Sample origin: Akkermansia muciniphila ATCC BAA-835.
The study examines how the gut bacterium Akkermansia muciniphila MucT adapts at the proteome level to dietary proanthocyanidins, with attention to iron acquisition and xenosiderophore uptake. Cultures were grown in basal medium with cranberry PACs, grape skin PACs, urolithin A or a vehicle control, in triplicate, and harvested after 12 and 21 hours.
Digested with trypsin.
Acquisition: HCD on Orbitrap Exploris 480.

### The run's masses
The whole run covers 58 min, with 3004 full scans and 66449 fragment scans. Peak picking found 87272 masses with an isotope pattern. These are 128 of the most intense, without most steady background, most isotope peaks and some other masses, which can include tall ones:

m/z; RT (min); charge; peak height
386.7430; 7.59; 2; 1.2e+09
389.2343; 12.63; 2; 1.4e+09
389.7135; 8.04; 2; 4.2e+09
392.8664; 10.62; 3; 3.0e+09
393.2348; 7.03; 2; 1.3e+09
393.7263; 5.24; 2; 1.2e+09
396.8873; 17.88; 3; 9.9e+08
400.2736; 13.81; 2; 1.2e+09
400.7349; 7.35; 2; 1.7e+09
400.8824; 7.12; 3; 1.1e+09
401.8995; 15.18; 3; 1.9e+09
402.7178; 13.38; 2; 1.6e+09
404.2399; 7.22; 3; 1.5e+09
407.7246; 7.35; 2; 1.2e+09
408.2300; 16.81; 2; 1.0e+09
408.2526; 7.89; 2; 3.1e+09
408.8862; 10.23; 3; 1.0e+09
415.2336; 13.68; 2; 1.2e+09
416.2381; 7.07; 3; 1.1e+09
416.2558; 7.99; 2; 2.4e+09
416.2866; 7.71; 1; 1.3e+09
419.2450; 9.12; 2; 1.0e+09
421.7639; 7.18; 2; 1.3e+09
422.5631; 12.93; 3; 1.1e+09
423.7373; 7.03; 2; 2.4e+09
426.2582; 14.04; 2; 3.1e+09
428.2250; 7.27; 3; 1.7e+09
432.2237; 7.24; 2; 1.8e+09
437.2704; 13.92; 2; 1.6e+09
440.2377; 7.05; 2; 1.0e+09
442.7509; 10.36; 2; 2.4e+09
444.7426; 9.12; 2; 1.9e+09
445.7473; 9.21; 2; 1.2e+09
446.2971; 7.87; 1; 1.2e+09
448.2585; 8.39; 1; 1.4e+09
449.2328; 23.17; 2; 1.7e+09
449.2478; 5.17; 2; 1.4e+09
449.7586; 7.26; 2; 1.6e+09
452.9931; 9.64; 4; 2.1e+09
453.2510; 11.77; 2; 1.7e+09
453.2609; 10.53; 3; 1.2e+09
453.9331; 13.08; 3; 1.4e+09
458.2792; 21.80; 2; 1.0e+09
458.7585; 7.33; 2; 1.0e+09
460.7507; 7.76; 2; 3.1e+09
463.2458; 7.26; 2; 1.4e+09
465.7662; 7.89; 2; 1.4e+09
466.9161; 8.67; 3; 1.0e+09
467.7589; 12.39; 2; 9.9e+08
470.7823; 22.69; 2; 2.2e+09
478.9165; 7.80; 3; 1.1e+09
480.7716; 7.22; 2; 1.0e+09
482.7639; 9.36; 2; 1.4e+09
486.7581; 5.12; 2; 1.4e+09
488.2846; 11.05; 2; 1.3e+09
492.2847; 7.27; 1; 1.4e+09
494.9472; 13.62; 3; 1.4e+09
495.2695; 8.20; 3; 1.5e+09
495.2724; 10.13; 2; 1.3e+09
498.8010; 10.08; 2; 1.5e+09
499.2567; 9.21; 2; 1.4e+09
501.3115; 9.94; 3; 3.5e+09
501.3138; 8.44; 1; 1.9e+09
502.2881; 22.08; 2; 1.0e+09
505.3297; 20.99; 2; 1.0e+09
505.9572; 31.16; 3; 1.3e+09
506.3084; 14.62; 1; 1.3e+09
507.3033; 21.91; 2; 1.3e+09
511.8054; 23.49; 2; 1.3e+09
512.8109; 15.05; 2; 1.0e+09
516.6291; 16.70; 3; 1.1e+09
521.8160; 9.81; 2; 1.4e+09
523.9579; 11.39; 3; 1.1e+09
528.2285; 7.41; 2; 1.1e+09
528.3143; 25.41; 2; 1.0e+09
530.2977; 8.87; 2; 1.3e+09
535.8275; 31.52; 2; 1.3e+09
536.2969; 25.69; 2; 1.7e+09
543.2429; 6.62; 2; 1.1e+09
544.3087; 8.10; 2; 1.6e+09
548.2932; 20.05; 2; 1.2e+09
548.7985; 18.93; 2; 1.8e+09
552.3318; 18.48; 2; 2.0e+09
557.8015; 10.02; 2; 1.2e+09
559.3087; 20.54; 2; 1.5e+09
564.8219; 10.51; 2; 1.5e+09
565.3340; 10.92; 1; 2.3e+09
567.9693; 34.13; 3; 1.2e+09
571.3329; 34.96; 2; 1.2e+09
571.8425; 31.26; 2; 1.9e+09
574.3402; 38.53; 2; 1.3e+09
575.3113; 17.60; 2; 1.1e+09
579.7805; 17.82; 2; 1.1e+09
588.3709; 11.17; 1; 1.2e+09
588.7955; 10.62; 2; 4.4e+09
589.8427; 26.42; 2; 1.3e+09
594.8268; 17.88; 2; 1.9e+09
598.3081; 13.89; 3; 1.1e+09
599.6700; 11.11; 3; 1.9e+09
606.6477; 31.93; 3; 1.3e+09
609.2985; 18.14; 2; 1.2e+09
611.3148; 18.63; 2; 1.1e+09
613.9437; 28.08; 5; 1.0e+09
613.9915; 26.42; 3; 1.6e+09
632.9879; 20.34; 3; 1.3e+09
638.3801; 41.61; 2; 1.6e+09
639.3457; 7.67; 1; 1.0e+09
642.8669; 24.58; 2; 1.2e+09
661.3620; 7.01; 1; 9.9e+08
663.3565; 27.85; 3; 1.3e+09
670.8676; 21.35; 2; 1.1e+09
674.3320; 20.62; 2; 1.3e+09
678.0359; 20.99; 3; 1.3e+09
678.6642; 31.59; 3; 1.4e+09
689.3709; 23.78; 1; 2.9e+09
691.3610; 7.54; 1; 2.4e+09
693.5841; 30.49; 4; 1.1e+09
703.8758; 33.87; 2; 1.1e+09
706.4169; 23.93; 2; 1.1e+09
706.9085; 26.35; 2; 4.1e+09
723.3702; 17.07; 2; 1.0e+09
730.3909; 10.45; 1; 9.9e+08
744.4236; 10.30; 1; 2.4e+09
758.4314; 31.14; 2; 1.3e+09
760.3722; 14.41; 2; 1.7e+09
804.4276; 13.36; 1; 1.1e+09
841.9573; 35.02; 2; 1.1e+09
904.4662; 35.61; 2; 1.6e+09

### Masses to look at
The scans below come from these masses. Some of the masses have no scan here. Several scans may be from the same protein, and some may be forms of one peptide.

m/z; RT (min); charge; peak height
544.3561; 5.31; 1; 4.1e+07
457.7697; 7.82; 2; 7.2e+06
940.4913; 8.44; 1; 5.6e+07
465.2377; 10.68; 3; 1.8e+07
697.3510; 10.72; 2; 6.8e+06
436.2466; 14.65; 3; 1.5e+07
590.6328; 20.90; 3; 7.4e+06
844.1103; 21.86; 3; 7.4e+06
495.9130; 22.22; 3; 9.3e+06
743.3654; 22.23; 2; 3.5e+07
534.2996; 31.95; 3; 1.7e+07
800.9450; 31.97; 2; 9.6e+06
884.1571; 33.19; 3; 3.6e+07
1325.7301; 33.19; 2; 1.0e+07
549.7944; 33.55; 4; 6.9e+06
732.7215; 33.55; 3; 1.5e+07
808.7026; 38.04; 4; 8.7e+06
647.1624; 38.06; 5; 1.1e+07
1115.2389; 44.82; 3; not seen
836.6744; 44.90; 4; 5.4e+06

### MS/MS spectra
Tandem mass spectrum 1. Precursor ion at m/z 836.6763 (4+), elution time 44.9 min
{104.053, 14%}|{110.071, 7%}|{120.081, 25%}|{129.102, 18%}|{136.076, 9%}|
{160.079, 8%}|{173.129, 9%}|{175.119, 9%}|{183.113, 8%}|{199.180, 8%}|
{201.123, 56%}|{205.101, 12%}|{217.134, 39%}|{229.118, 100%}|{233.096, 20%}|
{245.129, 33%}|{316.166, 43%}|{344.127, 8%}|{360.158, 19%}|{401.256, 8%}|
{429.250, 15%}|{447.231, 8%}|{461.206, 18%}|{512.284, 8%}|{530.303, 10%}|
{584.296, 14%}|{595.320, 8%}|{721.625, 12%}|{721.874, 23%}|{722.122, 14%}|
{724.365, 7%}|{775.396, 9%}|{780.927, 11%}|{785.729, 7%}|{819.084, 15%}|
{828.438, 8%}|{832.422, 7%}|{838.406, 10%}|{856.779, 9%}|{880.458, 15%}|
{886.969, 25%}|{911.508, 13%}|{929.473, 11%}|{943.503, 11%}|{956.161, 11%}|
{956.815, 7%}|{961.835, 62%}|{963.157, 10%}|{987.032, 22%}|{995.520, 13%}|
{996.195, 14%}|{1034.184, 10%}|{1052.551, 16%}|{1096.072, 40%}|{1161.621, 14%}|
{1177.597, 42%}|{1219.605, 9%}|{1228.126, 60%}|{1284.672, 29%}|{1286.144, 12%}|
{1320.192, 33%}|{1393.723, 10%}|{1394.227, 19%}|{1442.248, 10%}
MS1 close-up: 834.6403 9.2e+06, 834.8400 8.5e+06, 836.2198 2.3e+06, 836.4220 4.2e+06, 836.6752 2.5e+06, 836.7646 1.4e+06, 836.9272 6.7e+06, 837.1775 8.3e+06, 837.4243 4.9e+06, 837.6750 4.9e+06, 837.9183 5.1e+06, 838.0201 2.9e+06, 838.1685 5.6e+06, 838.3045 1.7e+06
First choice: VEMTPFALTYSMSLPDRDKPLLNELSGYR
Estimated confidence: 99%
From: ATP-dependent zinc metalloprotease FtsH (ftsH, B2UMY1)
Annotated peaks: 104.053 M immonium, 120.081 F immonium, 136.076 Y immonium, 175.119 y1, 201.123 a2, 205.101 int MT-CO, 217.134 int PF-CO, 229.118 b2, 233.096 int MT, 245.129 int PF, 316.166 int PFA, 360.158 b3, 429.250 int PFAL, 461.206 b4, 595.320 y5, 724.365 y6, 780.927 y13 2+, 819.084 y21 3+, 832.422 p-NH3 4+, 838.406 y7, 856.779 y22 3+, 880.458 y23 3+, 886.969 y15 2+, 929.473 y24 3+, 943.503 y16 2+, 961.835 y25 3+, 987.032 y17 2+, 995.520 y26 3+, 1052.551 y18 2+, 1096.072 y19 2+, 1161.621 y10, 1177.597 y20 2+, 1219.605 y21-NH3 2+, 1228.126 y21 2+, 1284.672 y22 2+, 1320.192 y23 2+, 1393.723 y24 2+, 1394.227 y24 2+ 13C, 1442.248 y25 2+

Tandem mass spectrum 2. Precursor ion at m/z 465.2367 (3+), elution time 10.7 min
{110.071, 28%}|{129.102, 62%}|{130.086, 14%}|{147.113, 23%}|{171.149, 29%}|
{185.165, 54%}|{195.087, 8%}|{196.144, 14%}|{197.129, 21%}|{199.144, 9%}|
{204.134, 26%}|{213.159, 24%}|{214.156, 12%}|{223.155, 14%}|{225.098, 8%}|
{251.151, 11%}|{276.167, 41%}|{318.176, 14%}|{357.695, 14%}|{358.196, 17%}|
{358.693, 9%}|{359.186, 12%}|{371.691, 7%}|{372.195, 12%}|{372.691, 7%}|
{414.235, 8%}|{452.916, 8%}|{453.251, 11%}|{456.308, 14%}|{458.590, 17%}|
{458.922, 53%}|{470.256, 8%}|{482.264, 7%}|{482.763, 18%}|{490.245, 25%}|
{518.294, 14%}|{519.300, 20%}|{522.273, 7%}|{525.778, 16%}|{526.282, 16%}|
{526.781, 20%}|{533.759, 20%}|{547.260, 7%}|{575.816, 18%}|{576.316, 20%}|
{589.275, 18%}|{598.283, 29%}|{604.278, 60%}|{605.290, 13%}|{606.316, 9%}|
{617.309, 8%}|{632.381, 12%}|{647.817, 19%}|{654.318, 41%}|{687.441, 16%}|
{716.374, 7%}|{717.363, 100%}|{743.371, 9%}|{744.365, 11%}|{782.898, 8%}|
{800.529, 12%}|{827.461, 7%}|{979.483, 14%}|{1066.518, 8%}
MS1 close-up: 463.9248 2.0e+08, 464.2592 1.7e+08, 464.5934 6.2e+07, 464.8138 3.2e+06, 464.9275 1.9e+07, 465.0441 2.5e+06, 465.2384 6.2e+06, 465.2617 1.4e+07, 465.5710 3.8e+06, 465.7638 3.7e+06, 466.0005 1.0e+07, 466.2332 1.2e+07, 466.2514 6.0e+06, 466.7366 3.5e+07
First choice: VVESPYRTEEGK
Estimated confidence: 99%
From: ATP-dependent zinc metalloprotease FtsH (ftsH, B2UMY1)
Annotated peaks: 129.102 y1-H2O, 130.086 y1-NH3, 147.113 y1, 171.149 a2, 199.144 b2, 204.134 y2, 490.245 y8 2+, 533.759 y9 2+, 589.275 y10-H2O 2+, 598.283 y10 2+, 647.817 y11 2+, 979.483 y8, 1066.518 y9

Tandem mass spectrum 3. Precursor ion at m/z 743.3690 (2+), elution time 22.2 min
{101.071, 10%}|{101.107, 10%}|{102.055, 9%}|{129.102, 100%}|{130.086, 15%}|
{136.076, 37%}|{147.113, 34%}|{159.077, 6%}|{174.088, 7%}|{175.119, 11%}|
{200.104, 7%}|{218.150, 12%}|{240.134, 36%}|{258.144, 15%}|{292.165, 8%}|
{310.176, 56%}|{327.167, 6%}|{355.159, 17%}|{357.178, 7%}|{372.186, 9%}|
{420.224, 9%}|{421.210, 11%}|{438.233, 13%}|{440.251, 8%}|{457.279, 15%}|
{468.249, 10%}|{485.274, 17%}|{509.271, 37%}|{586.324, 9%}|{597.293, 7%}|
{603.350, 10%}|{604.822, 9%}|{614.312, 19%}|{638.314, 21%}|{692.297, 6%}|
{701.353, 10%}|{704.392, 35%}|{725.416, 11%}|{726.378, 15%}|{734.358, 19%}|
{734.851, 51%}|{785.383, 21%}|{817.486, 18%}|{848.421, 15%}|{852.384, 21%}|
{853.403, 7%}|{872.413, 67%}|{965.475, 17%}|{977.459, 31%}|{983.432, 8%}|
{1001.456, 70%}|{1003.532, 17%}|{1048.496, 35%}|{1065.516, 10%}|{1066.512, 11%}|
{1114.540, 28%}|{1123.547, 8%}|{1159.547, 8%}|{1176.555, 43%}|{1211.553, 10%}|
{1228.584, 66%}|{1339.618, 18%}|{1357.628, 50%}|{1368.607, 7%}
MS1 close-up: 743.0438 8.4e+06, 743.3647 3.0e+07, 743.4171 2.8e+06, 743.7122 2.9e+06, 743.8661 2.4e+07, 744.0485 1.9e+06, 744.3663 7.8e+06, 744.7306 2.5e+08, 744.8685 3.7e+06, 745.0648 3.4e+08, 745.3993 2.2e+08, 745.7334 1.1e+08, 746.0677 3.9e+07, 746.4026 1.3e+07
First choice: KENLESFEAQYK
Estimated confidence: 99%
From: ATP-dependent zinc metalloprotease FtsH (ftsH, B2UMY1)
Annotated peaks: 101.071 Q immonium, 101.107 a1, 102.055 E immonium, 129.102 y1-H2O, 130.086 y1-NH3, 136.076 Y immonium, 147.113 y1, 200.104 int AQ, 240.134 b2-H2O, 258.144 b2, 292.165 y2-H2O, 310.176 y2, 355.159 b3-NH3, 357.178 int ENL, 372.186 b3, 420.224 y3-H2O, 421.210 y3-NH3, 438.233 y3, 457.279 a4, 468.249 b4-NH3, 485.274 b4, 509.271 y4, 597.293 b5-NH3, 614.312 b5, 638.314 y5, 701.353 b6, 734.358 p-H2O 2+, 734.851 p-NH3 2+, 785.383 y6, 848.421 b7, 872.413 y7, 977.459 b8, 1001.456 y8, 1048.496 b9, 1114.540 y9, 1176.555 b10, 1211.553 y10-NH3, 1228.584 y10, 1339.618 b11, 1357.628 y11
Probably mixed in: NSTTRYELTGTGEITNTAVAK, 3+, precursor 743.04. Ions: 218.150 y2, 603.350 y6, 704.392 y7, 852.384 b7, 965.475 b8, 1066.512 b9

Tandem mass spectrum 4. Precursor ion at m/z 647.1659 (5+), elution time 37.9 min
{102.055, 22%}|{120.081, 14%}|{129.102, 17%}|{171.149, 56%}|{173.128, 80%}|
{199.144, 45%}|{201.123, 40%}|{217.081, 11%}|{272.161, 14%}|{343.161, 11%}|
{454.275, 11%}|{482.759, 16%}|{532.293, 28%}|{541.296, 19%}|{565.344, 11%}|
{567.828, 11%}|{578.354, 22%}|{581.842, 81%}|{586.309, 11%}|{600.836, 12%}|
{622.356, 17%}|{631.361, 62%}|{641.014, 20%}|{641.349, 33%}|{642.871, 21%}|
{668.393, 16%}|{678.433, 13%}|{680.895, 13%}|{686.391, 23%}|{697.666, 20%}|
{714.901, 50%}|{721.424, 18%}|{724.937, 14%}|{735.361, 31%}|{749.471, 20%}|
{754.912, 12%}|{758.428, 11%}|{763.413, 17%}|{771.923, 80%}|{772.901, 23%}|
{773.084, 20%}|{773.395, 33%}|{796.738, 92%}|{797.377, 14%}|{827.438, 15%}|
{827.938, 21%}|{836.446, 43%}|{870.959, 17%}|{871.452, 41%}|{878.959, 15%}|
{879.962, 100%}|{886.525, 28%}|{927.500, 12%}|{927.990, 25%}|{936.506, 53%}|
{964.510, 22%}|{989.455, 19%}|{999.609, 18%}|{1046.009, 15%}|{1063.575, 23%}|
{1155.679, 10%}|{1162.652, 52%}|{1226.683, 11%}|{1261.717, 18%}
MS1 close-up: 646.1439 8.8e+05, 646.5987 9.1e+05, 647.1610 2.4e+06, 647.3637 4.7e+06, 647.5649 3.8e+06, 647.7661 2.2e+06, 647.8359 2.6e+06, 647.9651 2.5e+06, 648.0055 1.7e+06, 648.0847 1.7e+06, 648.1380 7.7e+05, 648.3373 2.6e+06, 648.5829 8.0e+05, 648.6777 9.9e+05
First choice: VVLNDPKAPVEVVLSENGSEGVIHALVYRK
Estimated confidence: 90%
From: ATP-dependent zinc metalloprotease FtsH (ftsH, B2UMY1)
Annotated peaks: 102.055 E immonium, 129.102 y1-H2O, 171.149 a2, 173.128 int LS-CO, 199.144 b2, 201.123 int LS, 217.081 int SE, 343.161 int LND, 541.296 b5, 565.344 y4, 578.354 y10 2+, 622.356 b12-H2O 2+, 631.361 b12 2+, 642.871 y11 2+, 678.433 y5, 680.895 b13 2+, 686.391 y12 2+, 714.901 y13 2+, 749.471 y6, 763.413 y14-NH3 2+, 771.923 y14 2+, 827.438 y15-H2O 2+, 827.938 y15-NH3 2+, 836.446 y15 2+, 870.959 y16-H2O 2+, 871.452 y16-NH3 2+, 879.962 y16 2+, 886.525 y7, 927.500 y17-H2O 2+, 927.990 y17-NH3 2+, 936.506 y17 2+, 999.609 y8, 1162.652 b11, 1261.717 b12

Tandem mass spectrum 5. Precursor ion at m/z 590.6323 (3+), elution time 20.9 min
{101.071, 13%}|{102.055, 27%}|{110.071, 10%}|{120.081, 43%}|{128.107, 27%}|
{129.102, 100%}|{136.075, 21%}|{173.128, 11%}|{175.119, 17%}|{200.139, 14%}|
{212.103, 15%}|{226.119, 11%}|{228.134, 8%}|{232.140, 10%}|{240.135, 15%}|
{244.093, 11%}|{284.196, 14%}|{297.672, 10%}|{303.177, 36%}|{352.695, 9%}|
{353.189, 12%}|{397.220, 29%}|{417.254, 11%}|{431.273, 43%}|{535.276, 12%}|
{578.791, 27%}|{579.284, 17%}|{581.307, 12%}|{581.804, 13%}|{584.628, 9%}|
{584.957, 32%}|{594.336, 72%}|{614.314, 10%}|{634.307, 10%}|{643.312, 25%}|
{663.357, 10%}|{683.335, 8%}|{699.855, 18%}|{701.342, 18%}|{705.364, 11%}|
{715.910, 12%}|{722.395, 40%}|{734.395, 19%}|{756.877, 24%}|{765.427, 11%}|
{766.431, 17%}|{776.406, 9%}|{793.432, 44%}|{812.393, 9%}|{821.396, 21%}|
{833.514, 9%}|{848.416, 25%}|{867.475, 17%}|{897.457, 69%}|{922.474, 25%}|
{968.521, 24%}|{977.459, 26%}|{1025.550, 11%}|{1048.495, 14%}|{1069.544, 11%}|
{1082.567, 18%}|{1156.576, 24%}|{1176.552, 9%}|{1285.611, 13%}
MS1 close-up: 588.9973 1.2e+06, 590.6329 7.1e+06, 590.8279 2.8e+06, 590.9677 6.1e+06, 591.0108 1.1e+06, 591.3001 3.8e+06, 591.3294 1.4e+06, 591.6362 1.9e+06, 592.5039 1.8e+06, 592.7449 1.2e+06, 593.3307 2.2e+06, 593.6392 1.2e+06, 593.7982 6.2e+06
Against scan 3, this peptide measures about 284.15 Da heavier. Recurring here: scan 3's b5, b6, b7, b8, b9 and b10. Shifted by that mass: that scan's y1 to 431.273 (y4 here), y2 to 594.336 (y5 here), y3 to 722.395 (y6 here), y4 to 793.432 (y7 here), y5 to 922.474 (y8 here).
First choice: KENLESFEAQYKAGR
Estimated confidence: 99%
From: ATP-dependent zinc metalloprotease FtsH (ftsH, B2UMY1)
Annotated peaks: 101.071 Q immonium, 102.055 E immonium, 120.081 F immonium, 136.075 Y immonium, 175.119 y1, 200.139 int KA, 228.134 int NL, 232.140 y2, 240.135 b2-H2O, 244.093 int EN, 297.672 y5 2+, 303.177 y3, 353.189 y6-NH3 2+, 397.220 y7 2+, 431.273 y4, 535.276 y9 2+, 578.791 y10 2+, 584.628 p-H2O 3+, 584.957 p-NH3 3+, 594.336 y5, 614.314 b5, 634.307 y11-H2O 2+, 643.312 y11 2+, 683.335 b6-H2O, 699.855 y12 2+, 701.342 b6, 705.364 y6-NH3, 722.395 y6, 756.877 y13 2+, 776.406 y7-NH3, 793.432 y7, 812.393 y14-H2O 2+, 821.396 y14 2+, 848.416 b7, 922.474 y8, 977.459 b8, 1048.495 b9, 1069.544 y9, 1156.576 y10, 1176.552 b10, 1285.611 y11

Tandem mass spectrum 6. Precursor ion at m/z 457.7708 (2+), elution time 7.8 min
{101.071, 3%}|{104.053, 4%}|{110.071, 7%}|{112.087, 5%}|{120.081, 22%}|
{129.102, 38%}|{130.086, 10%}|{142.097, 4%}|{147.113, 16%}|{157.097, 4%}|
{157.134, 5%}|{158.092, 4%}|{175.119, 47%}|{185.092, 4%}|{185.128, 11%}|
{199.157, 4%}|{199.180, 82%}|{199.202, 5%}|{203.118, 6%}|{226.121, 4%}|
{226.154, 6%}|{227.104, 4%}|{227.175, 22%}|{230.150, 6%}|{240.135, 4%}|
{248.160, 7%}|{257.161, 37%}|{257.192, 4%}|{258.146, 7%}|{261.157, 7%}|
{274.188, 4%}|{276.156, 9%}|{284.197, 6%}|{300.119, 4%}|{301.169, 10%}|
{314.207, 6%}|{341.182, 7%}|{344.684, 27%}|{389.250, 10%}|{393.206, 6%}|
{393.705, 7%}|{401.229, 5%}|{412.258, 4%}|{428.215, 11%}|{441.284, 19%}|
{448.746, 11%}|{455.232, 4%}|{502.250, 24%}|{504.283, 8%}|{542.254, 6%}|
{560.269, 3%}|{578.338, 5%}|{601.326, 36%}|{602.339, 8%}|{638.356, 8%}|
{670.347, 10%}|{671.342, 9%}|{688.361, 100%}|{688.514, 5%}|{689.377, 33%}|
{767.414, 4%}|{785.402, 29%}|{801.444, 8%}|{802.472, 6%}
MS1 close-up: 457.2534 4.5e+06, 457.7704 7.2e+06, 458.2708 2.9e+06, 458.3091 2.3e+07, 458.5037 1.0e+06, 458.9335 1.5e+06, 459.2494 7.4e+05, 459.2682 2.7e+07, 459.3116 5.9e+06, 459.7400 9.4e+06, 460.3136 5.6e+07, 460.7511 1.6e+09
First choice: LISPDKNK
Estimated confidence: 99%
From: ATP-dependent zinc metalloprotease FtsH (ftsH, B2UMY1)
Annotated peaks: 129.102 y1-H2O, 130.086 y1-NH3, 147.113 y1, 157.097 int SP-CO, 185.092 int SP, 199.180 a2, 227.175 b2, 261.157 y2, 300.119 int SPD, 301.169 y5 2+, 314.207 b3, 341.182 int PDK, 344.684 y6 2+, 389.250 y3, 401.229 y7 2+, 428.215 int SPDK, 601.326 y5, 670.347 y6-H2O, 671.342 y6-NH3, 688.361 y6, 801.444 y7

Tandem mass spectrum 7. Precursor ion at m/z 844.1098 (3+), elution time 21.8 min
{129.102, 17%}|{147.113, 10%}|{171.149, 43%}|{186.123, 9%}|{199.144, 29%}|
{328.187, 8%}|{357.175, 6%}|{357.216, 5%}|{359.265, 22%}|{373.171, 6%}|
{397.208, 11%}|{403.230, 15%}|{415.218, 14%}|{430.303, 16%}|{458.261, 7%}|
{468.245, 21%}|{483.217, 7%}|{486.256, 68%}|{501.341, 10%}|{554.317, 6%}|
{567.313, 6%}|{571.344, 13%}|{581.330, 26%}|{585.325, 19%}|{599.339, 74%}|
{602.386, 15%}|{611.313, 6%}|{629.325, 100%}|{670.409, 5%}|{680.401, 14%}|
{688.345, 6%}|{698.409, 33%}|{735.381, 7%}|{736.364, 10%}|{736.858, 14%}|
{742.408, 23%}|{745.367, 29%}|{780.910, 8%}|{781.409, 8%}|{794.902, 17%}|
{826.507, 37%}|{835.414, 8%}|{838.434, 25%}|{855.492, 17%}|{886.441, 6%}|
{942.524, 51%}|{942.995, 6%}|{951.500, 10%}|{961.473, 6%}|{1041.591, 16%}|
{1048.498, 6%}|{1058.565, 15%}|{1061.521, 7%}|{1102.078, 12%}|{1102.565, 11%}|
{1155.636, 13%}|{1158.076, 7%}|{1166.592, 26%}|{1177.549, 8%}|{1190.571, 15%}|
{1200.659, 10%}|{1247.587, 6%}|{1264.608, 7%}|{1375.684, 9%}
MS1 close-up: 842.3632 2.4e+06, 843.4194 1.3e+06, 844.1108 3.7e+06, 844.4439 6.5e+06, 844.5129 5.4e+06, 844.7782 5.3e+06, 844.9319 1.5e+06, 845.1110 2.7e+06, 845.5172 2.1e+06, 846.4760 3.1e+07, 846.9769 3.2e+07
Compared with scan 2, the neutral mass is about 1136.62 Da heavier. Recurring here: that scan's b2 and y1. Shifted by that mass, divided by the ion's charge: that scan's y9 2+ to 1102.078 (y20 2+ here), y10 2+ to 1166.592 (y21 2+ here).
First choice: VVESPYRTEEGKNVSLIPEGAQK
Estimated confidence: 99%
From: ATP-dependent zinc metalloprotease FtsH (ftsH, B2UMY1)
Annotated peaks: 129.102 y1-H2O, 147.113 y1, 171.149 a2, 186.123 int GK, 199.144 b2, 328.187 b3, 397.208 b4-H2O, 403.230 y4, 415.218 b4, 483.217 int PEGAQ, 611.313 y6-H2O, 629.325 y6, 688.345 b12 2+, 736.364 b13-H2O 2+, 736.858 b13-NH3 2+, 742.408 y7, 745.367 b13 2+, 794.902 b14 2+, 855.492 y8, 886.441 b16-NH3 2+, 942.524 y9, 942.995 b17-NH3 2+, 951.500 b17 2+, 1041.591 y10, 1061.521 b9, 1102.078 y20 2+, 1155.636 y11, 1158.076 y21-NH3 2+, 1166.592 y21 2+, 1190.571 b10, 1247.587 b11, 1375.684 b12

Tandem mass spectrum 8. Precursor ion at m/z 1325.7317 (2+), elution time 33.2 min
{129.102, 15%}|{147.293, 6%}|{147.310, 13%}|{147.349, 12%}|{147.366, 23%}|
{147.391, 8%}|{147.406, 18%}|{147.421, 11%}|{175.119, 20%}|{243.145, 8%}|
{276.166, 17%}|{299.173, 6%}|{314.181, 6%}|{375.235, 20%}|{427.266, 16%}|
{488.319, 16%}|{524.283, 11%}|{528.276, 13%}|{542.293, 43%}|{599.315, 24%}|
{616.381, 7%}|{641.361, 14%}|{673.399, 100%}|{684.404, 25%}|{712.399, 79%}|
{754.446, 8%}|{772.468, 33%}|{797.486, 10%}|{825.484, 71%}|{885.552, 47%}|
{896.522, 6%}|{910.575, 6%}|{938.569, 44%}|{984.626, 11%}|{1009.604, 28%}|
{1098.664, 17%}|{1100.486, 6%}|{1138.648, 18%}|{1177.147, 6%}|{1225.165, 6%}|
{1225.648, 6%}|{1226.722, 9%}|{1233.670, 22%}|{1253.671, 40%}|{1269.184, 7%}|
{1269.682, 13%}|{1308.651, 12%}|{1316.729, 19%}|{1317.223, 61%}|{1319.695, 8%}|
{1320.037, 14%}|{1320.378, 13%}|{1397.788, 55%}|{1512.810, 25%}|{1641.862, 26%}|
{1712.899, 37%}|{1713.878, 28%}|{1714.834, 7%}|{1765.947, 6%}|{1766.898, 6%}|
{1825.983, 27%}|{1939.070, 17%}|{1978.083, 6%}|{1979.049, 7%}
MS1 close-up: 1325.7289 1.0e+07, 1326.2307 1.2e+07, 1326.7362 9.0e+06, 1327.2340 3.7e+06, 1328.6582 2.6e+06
First choice: IAGGKDGIILAEDGNQNVLVGQIVTR
Estimated confidence: 99%
From: ATP-dependent zinc metalloprotease FtsH (ftsH, B2UMY1)
Annotated peaks: 175.119 y1, 243.145 int GGK, 276.166 y2, 299.173 b4, 314.181 int AGGK, 375.235 y3, 427.266 b5, 488.319 y4, 524.283 b6-H2O, 542.293 b6, 599.315 b7, 616.381 y5, 673.399 y6, 684.404 a8, 712.399 b8, 772.468 y7, 797.486 a9, 825.484 b9, 885.552 y8, 910.575 a10, 938.569 b10, 984.626 y9, 1009.604 b11, 1098.664 y10, 1138.648 b12, 1225.165 y24-NH3 2+, 1226.722 y11, 1233.670 y24 2+, 1253.671 b13, 1269.184 y25 2+, 1269.682 y25 2+ 13C, 1316.729 p-H2O 2+, 1317.223 p-NH3 2+, 1397.788 y13, 1512.810 y14, 1641.862 y15, 1712.899 y16, 1825.983 y17, 1939.070 y18

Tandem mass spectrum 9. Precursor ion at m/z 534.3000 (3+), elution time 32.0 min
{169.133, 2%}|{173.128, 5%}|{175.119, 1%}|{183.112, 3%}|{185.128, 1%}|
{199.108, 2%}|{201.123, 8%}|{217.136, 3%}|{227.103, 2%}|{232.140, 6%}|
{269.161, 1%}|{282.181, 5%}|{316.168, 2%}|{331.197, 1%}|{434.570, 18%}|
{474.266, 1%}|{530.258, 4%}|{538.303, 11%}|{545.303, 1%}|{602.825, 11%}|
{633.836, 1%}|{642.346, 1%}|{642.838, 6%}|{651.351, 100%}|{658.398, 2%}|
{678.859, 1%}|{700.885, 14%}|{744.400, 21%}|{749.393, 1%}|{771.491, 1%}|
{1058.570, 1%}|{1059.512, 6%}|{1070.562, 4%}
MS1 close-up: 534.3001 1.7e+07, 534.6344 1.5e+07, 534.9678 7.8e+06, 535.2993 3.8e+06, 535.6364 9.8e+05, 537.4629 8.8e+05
First choice: LSVPEFNRLALEGR
Estimated confidence: 99%
From: ATP-dependent zinc metalloprotease FtsH (ftsH, B2UMY1)
Annotated peaks: 173.128 a2, 175.119 y1, 183.112 b2-H2O, 185.128 int LA, 199.108 int PE-CO, 201.123 b2, 227.103 int PE, 232.140 y2, 282.181 b3-H2O, 434.570 y11 3+, 474.266 y4, 538.303 y9 2+, 545.303 y5, 602.825 y10 2+, 642.346 y11-H2O 2+, 642.838 y11-NH3 2+, 651.351 y11 2+, 700.885 y12 2+, 744.400 y13 2+, 1058.570 y9-NH3

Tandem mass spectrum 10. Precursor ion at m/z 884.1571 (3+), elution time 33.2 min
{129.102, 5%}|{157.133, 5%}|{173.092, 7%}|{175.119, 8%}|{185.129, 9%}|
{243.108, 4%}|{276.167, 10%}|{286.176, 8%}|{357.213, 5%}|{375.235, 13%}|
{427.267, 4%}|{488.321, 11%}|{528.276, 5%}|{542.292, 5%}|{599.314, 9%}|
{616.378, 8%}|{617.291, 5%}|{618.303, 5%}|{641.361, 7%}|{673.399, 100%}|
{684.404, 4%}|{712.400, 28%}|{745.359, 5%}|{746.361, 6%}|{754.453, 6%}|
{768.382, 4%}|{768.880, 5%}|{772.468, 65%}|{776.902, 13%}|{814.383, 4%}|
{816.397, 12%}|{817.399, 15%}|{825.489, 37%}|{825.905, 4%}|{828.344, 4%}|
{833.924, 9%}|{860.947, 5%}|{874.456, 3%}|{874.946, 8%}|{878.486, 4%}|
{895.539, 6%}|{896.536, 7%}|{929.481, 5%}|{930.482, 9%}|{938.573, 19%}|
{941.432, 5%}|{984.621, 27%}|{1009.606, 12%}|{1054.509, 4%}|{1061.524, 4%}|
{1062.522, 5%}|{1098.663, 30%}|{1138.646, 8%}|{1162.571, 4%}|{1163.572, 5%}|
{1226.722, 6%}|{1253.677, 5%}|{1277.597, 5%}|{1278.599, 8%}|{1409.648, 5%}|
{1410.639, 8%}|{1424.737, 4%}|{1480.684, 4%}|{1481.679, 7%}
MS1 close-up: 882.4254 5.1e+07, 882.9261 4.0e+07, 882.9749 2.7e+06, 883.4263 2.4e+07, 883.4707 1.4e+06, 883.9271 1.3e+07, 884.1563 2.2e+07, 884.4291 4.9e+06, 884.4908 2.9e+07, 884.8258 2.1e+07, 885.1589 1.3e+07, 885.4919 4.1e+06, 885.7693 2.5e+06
The same neutral mass as scan 8, at another charge and at about the same time. Shared peaks include scan 8's y3, y4, y5, y6, y7, y9, y10 and y11.
First choice: IAGGKDGIILAEDGNQNVLVGQIVTR
Estimated confidence: 99%
From: ATP-dependent zinc metalloprotease FtsH (ftsH, B2UMY1)
Annotated peaks: 157.133 a2, 175.119 y1, 185.129 b2, 243.108 int NQ, 276.167 y2, 375.235 y3, 427.267 b5, 488.321 y4, 542.292 b6, 599.314 b7, 616.378 y5, 673.399 y6, 684.404 a8, 712.400 b8, 754.453 y7-H2O, 768.382 b16-NH3 2+, 768.880 b16-NH3 2+ 13C, 772.468 y7, 776.902 b16 2+, 825.489 b9, 833.924 b17 2+, 874.456 b18-H2O 2+, 874.946 b18-NH3 2+, 878.486 p-NH3 3+, 938.573 b10, 984.621 y9, 1009.606 b11, 1098.663 y10, 1138.646 b12, 1226.722 y11, 1253.677 b13, 1424.737 b15

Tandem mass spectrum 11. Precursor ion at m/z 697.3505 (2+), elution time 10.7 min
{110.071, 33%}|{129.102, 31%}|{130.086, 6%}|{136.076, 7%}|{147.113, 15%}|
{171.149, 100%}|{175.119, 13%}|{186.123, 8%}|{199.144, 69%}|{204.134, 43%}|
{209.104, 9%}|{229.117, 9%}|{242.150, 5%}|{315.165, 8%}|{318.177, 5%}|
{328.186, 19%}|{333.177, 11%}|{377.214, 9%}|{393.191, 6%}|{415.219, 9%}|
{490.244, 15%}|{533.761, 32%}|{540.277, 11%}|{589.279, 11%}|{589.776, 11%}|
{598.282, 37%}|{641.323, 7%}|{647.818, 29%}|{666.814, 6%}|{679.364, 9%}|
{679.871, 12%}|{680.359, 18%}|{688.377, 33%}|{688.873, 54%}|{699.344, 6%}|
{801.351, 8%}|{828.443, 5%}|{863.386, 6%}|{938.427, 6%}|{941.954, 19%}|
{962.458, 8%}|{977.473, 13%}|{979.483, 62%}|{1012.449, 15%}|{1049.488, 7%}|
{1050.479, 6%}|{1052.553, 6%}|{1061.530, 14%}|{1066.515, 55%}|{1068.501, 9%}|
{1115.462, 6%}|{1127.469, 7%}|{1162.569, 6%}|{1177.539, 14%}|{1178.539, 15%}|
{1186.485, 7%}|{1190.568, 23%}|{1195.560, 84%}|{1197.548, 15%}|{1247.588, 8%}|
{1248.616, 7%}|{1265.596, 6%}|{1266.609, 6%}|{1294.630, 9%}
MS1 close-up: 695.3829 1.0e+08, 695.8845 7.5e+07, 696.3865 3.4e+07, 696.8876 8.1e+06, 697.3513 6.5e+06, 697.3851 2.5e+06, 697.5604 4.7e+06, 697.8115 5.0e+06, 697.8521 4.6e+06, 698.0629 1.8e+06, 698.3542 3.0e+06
Same neutral mass as scan 2, in a different charge state and at about the same time. Recurring here: that scan's y1, y2, y8, y8 2+, y9, y9 2+, y10 2+ and y11 2+.
First choice: VVESPYRTEEGK
Estimated confidence: 99%
From: ATP-dependent zinc metalloprotease FtsH (ftsH, B2UMY1)
Annotated peaks: 129.102 y1-H2O, 130.086 y1-NH3, 136.076 Y immonium, 147.113 y1, 171.149 a2, 186.123 y2-H2O, 199.144 b2, 204.134 y2, 229.117 int VE, 315.165 y3-H2O, 328.186 b3, 333.177 y3, 415.219 b4, 490.244 y8 2+, 533.761 y9 2+, 589.279 y10-H2O 2+, 589.776 y10-H2O 2+ 13C, 598.282 y10 2+, 647.818 y11 2+, 962.458 y8-NH3, 979.483 y8, 1049.488 y9-NH3, 1061.530 b9, 1066.515 y9, 1162.569 a10, 1177.539 y10-H2O, 1178.539 y10-NH3, 1190.568 b10, 1195.560 y10, 1247.588 b11, 1294.630 y11

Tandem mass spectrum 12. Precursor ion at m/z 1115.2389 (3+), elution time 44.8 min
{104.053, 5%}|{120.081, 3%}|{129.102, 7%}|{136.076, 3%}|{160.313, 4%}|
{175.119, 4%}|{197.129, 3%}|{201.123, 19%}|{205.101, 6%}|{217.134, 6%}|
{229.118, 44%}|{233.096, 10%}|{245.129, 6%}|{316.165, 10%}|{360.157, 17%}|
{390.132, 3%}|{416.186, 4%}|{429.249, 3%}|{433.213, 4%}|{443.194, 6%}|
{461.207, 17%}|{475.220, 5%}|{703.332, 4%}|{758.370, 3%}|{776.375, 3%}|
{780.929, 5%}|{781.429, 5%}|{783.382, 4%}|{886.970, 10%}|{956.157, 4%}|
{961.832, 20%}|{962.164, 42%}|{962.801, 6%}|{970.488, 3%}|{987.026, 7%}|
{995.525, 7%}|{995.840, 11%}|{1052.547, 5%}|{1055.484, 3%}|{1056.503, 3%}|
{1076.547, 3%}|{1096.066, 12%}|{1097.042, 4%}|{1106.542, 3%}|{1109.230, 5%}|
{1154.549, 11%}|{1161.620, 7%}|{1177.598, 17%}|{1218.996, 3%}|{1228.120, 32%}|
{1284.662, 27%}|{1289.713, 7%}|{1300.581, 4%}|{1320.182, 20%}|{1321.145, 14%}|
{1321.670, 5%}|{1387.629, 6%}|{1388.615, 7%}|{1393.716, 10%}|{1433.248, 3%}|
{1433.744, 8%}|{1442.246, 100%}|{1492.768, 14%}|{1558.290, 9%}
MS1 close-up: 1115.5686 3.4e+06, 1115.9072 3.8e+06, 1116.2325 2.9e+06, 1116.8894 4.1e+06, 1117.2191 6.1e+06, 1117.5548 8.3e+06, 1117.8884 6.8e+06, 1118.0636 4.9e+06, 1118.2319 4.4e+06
The same neutral mass as scan 1, at another charge and at about the same time. The peaks in common include scan 1's y18 2+, y19 2+, y20 2+, y21 2+, y22 2+, y23 2+, y24 2+ and y25 2+.
First choice: VEMTPFALTYSMSLPDRDKPLLNELSGYR
Estimated confidence: 90%
From: ATP-dependent zinc metalloprotease FtsH (ftsH, B2UMY1)
Annotated peaks: 104.053 M immonium, 120.081 F immonium, 136.076 Y immonium, 175.119 y1, 201.123 a2, 205.101 int MT-CO, 217.134 int PF-CO, 229.118 b2, 233.096 int MT, 245.129 int PF, 316.165 int PFA, 360.157 b3, 429.249 int PFAL, 433.213 a4, 443.194 b4-H2O, 461.207 b4, 776.375 b7, 780.929 y13 2+, 781.429 y13 2+ 13C, 886.970 y15 2+, 987.026 y17 2+, 1052.547 y18 2+, 1096.066 y19 2+, 1109.230 p-H2O 3+, 1161.620 y10, 1177.598 y20 2+, 1228.120 y21 2+, 1284.662 y22 2+, 1289.713 y11, 1320.182 y23 2+, 1393.716 y24 2+, 1433.248 y25-H2O 2+, 1433.744 y25-NH3 2+, 1442.246 y25 2+, 1492.768 y26 2+, 1558.290 y27 2+

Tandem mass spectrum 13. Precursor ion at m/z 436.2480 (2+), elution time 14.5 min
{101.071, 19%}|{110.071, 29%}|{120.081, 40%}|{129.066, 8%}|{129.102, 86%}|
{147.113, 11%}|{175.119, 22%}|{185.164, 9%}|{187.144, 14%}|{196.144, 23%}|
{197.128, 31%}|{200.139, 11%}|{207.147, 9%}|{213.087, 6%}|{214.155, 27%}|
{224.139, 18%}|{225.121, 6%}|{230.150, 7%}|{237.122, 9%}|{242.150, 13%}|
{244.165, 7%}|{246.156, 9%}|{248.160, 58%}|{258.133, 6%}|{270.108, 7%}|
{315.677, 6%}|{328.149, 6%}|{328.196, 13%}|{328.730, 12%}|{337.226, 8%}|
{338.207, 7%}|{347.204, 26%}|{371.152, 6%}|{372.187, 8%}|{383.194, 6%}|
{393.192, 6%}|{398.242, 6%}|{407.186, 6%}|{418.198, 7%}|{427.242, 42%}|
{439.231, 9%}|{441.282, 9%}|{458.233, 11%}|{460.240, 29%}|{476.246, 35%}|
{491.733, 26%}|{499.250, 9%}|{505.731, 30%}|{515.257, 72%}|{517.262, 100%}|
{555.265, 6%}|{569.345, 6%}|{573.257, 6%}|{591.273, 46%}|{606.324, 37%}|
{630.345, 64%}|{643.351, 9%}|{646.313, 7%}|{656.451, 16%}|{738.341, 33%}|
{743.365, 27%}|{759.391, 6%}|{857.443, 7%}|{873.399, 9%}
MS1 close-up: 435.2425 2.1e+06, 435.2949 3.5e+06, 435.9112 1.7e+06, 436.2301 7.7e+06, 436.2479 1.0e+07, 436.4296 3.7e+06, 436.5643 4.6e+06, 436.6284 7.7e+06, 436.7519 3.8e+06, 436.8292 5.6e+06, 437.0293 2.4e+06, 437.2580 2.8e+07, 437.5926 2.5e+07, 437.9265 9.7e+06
First choice: QLLGPDTK
Estimated confidence: 99%
From: ATP-dependent zinc metalloprotease FtsH (ftsH, B2UMY1)
Annotated peaks: 101.071 a1, 129.102 y1-H2O, 147.113 y1, 214.155 a2, 224.139 b2-H2O, 225.121 b2-NH3, 230.150 y2-H2O, 242.150 b2, 248.160 y2, 270.108 int GPD, 315.677 y6 2+, 337.226 b3-H2O, 338.207 b3-NH3, 383.194 int LGPD, 427.242 p-H2O 2+, 460.240 y4, 499.250 y5-H2O, 517.262 y5, 606.324 b6-H2O, 630.345 y6
Probably mixed in: AKQIQFDETAR, 3+, precursor 436.23. Ions: 175.119 y1, 200.139 b2, 246.156 y2, 328.196 b3, 347.204 y3, 441.282 b4, 476.246 y4, 591.273 y5, 738.341 y6

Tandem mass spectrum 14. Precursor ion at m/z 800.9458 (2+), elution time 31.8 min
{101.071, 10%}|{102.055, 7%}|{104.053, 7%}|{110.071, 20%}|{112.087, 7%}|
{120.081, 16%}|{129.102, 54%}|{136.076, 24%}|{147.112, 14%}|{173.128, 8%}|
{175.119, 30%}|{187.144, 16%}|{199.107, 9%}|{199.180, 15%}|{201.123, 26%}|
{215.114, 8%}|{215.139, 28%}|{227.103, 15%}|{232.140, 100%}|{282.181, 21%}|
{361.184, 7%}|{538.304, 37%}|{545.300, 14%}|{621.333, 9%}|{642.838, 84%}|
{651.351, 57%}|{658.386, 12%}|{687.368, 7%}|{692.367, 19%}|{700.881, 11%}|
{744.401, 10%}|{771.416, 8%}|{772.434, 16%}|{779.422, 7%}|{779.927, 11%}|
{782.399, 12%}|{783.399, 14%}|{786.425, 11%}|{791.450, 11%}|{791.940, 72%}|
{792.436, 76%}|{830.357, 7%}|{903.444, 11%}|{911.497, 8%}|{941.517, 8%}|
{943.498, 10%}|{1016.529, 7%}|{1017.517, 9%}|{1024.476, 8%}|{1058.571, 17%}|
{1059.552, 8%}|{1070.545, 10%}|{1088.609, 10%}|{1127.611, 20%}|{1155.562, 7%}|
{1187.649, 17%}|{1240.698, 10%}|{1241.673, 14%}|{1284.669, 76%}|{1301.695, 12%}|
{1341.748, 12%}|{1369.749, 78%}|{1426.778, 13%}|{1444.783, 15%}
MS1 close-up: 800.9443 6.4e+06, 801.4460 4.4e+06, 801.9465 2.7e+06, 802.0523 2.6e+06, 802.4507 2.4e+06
The same neutral mass as scan 9, in a different charge state and at about the same time. Recurring here: scan 9's b2, y1, y2, y5, y9 2+, y11 2+, y12 2+ and y13 2+.
First choice: LSVPEFNRLALEGR
Estimated confidence: 99%
From: ATP-dependent zinc metalloprotease FtsH (ftsH, B2UMY1)
Annotated peaks: 102.055 E immonium, 112.087 R-NH3 immonium, 120.081 F immonium, 173.128 a2, 175.119 y1, 199.107 int PE-CO, 201.123 b2, 215.114 y2-NH3, 227.103 int PE, 232.140 y2, 282.181 b3-H2O, 361.184 y3, 538.304 y9 2+, 545.300 y5, 642.838 y11-NH3 2+, 651.351 y11 2+, 658.386 y6, 692.367 y12-NH3 2+, 700.881 y12 2+, 744.401 y13 2+, 791.940 p-H2O 2+, 792.436 p-NH3 2+, 911.497 y8-NH3, 943.498 b8, 1058.571 y9-NH3, 1127.611 b10, 1240.698 b11, 1284.669 y11-NH3, 1301.695 y11, 1341.748 a12, 1369.749 b12, 1426.778 b13

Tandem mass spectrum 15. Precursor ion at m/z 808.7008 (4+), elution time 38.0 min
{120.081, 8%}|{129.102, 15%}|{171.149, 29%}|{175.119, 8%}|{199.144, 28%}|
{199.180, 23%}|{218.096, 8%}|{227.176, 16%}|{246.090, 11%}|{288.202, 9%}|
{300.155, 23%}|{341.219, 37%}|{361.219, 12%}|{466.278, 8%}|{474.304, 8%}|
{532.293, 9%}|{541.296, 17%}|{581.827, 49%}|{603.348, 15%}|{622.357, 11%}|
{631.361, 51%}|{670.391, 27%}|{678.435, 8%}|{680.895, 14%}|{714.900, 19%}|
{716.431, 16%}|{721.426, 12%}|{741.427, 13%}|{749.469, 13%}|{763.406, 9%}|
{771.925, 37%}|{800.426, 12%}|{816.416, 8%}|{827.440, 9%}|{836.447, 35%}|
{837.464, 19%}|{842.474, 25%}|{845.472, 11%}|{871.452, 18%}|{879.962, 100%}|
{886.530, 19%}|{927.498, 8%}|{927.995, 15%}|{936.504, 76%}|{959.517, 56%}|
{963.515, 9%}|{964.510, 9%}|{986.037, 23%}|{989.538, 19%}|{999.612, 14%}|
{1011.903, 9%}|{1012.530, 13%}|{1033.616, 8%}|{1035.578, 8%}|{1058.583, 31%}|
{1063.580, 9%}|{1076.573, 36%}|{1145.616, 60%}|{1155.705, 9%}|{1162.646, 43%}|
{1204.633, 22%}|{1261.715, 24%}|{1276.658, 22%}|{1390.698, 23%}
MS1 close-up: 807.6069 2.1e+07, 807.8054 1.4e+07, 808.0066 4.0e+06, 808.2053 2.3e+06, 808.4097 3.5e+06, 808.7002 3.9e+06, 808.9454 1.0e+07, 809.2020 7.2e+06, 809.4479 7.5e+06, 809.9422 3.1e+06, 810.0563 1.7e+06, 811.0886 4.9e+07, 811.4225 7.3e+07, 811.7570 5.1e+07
The same neutral mass as scan 4, in a different charge state and at about the same time. Recurring here: scan 4's y6, y7, y8, y13 2+, y14 2+, y15 2+, y16 2+ and y17 2+.
First choice: VVLNDPKAPVEVVLSENGSEGVIHALVYRK
Estimated confidence: 99%
From: ATP-dependent zinc metalloprotease FtsH (ftsH, B2UMY1)
Annotated peaks: 129.102 y1-H2O, 171.149 a2, 199.144 b2, 466.278 y3, 541.296 b5, 581.827 b11 2+, 622.357 b12-H2O 2+, 631.361 b12 2+, 678.435 y5, 680.895 b13 2+, 714.900 y13 2+, 749.469 y6, 763.406 y14-NH3 2+, 771.925 y14 2+, 827.440 y15-H2O 2+, 836.447 y15 2+, 845.472 b16 2+, 871.452 y16-NH3 2+, 879.962 y16 2+, 886.530 y7, 927.498 y17-H2O 2+, 927.995 y17-NH3 2+, 936.504 y17 2+, 986.037 y18 2+, 999.612 y8, 1033.616 b10, 1035.578 y19 2+, 1145.616 b11-NH3, 1155.705 y10, 1162.646 b11, 1261.715 b12
Probably mixed in: LLNMSVNEIELSVR, 2+, precursor 808.94. Ions: 175.119 y1, 227.176 b2, 341.219 b3, 361.219 y3, 474.304 y4, 603.348 y5, 716.431 y6, 959.517 y8, 1058.583 y9, 1276.658 y11, 1390.698 y12

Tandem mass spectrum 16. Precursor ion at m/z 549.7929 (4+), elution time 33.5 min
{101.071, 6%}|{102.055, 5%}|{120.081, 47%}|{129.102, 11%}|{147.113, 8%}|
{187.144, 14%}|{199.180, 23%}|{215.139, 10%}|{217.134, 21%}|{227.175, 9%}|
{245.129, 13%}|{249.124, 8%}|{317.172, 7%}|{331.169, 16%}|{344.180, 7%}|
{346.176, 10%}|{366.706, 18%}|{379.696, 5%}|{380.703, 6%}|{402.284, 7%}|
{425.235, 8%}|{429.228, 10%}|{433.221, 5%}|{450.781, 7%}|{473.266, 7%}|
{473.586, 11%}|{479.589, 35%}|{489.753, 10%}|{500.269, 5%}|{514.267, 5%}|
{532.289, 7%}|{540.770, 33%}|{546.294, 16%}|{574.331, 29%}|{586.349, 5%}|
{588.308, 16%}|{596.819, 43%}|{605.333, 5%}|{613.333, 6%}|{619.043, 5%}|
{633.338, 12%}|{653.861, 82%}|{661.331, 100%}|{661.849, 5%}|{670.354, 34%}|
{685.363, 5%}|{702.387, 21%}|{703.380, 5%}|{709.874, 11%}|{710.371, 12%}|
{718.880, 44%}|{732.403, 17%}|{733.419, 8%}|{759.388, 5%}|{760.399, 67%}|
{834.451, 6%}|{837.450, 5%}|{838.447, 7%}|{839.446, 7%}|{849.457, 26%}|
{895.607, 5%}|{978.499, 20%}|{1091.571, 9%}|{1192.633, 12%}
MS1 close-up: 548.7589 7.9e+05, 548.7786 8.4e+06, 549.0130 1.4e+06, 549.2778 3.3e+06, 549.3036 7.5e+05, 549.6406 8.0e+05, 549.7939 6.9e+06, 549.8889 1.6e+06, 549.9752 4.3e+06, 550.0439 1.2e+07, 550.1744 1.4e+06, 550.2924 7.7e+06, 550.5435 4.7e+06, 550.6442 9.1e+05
First choice: FERVEVPFTLEFQGDRVK
Estimated confidence: 99%
From: ATP-dependent zinc metalloprotease FtsH (ftsH, B2UMY1)
Annotated peaks: 101.071 Q immonium, 102.055 E immonium, 120.081 F immonium, 129.102 y1-H2O, 147.113 y1, 187.144 int TL-CO, 215.139 int TL, 217.134 int PF-CO, 245.129 int PF, 249.124 a2, 331.169 b5 2+, 344.180 int TLE, 346.176 int PFT, 380.703 b6 2+, 402.284 y3, 425.235 y7 2+, 429.228 b7 2+, 433.221 b3, 479.589 y12 3+, 489.753 y8 2+, 532.289 b4, 546.294 y9 2+, 574.331 y5, 588.308 y10-NH3 2+, 596.819 y10 2+, 633.338 a5, 661.331 b5, 670.354 y11 2+, 685.363 y6-NH3, 702.387 y6, 709.874 y12-H2O 2+, 710.371 y12-NH3 2+, 718.880 y12 2+, 732.403 a6, 760.399 b6, 839.446 b7-H2O, 849.457 y7, 978.499 y8, 1192.633 y10

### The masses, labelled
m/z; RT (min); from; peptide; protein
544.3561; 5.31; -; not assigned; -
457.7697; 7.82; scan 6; LISPDKNK; ftsH
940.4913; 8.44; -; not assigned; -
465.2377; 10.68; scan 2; VVESPYRTEEGK; ftsH
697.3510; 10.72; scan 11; VVESPYRTEEGK; ftsH
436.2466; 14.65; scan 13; QLLGPDTK; ftsH
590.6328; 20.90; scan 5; KENLESFEAQYKAGR; ftsH
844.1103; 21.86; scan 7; VVESPYRTEEGKNVSLIPEGAQK; ftsH
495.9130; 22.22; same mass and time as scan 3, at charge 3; KENLESFEAQYK; ftsH
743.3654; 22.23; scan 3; KENLESFEAQYK; ftsH
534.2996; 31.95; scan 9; LSVPEFNRLALEGR; ftsH
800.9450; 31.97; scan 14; LSVPEFNRLALEGR; ftsH
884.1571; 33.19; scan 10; IAGGKDGIILAEDGNQNVLVGQIVTR; ftsH
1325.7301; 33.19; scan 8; IAGGKDGIILAEDGNQNVLVGQIVTR; ftsH
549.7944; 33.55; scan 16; FERVEVPFTLEFQGDRVK; ftsH
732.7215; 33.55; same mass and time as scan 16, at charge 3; FERVEVPFTLEFQGDRVK; ftsH
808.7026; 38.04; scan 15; VVLNDPKAPVEVVLSENGSEGVIHALVYRK; ftsH
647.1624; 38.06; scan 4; VVLNDPKAPVEVVLSENGSEGVIHALVYRK; ftsH
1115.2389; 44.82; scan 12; VEMTPFALTYSMSLPDRDKPLLNELSGYR; ftsH
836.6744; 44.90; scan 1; VEMTPFALTYSMSLPDRDKPLLNELSGYR; ftsH

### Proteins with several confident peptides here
- Scans 1, 2, 3, 4, 5, 6, 7, 8, 9, 10, 11, 12, 13, 14, 15 and 16: 11 peptides of ATP-dependent zinc metalloprotease FtsH (ftsH, B2UMY1). These scans cover residues 51-95, 101-192, 208-233 and 282-289 of its 812 residues.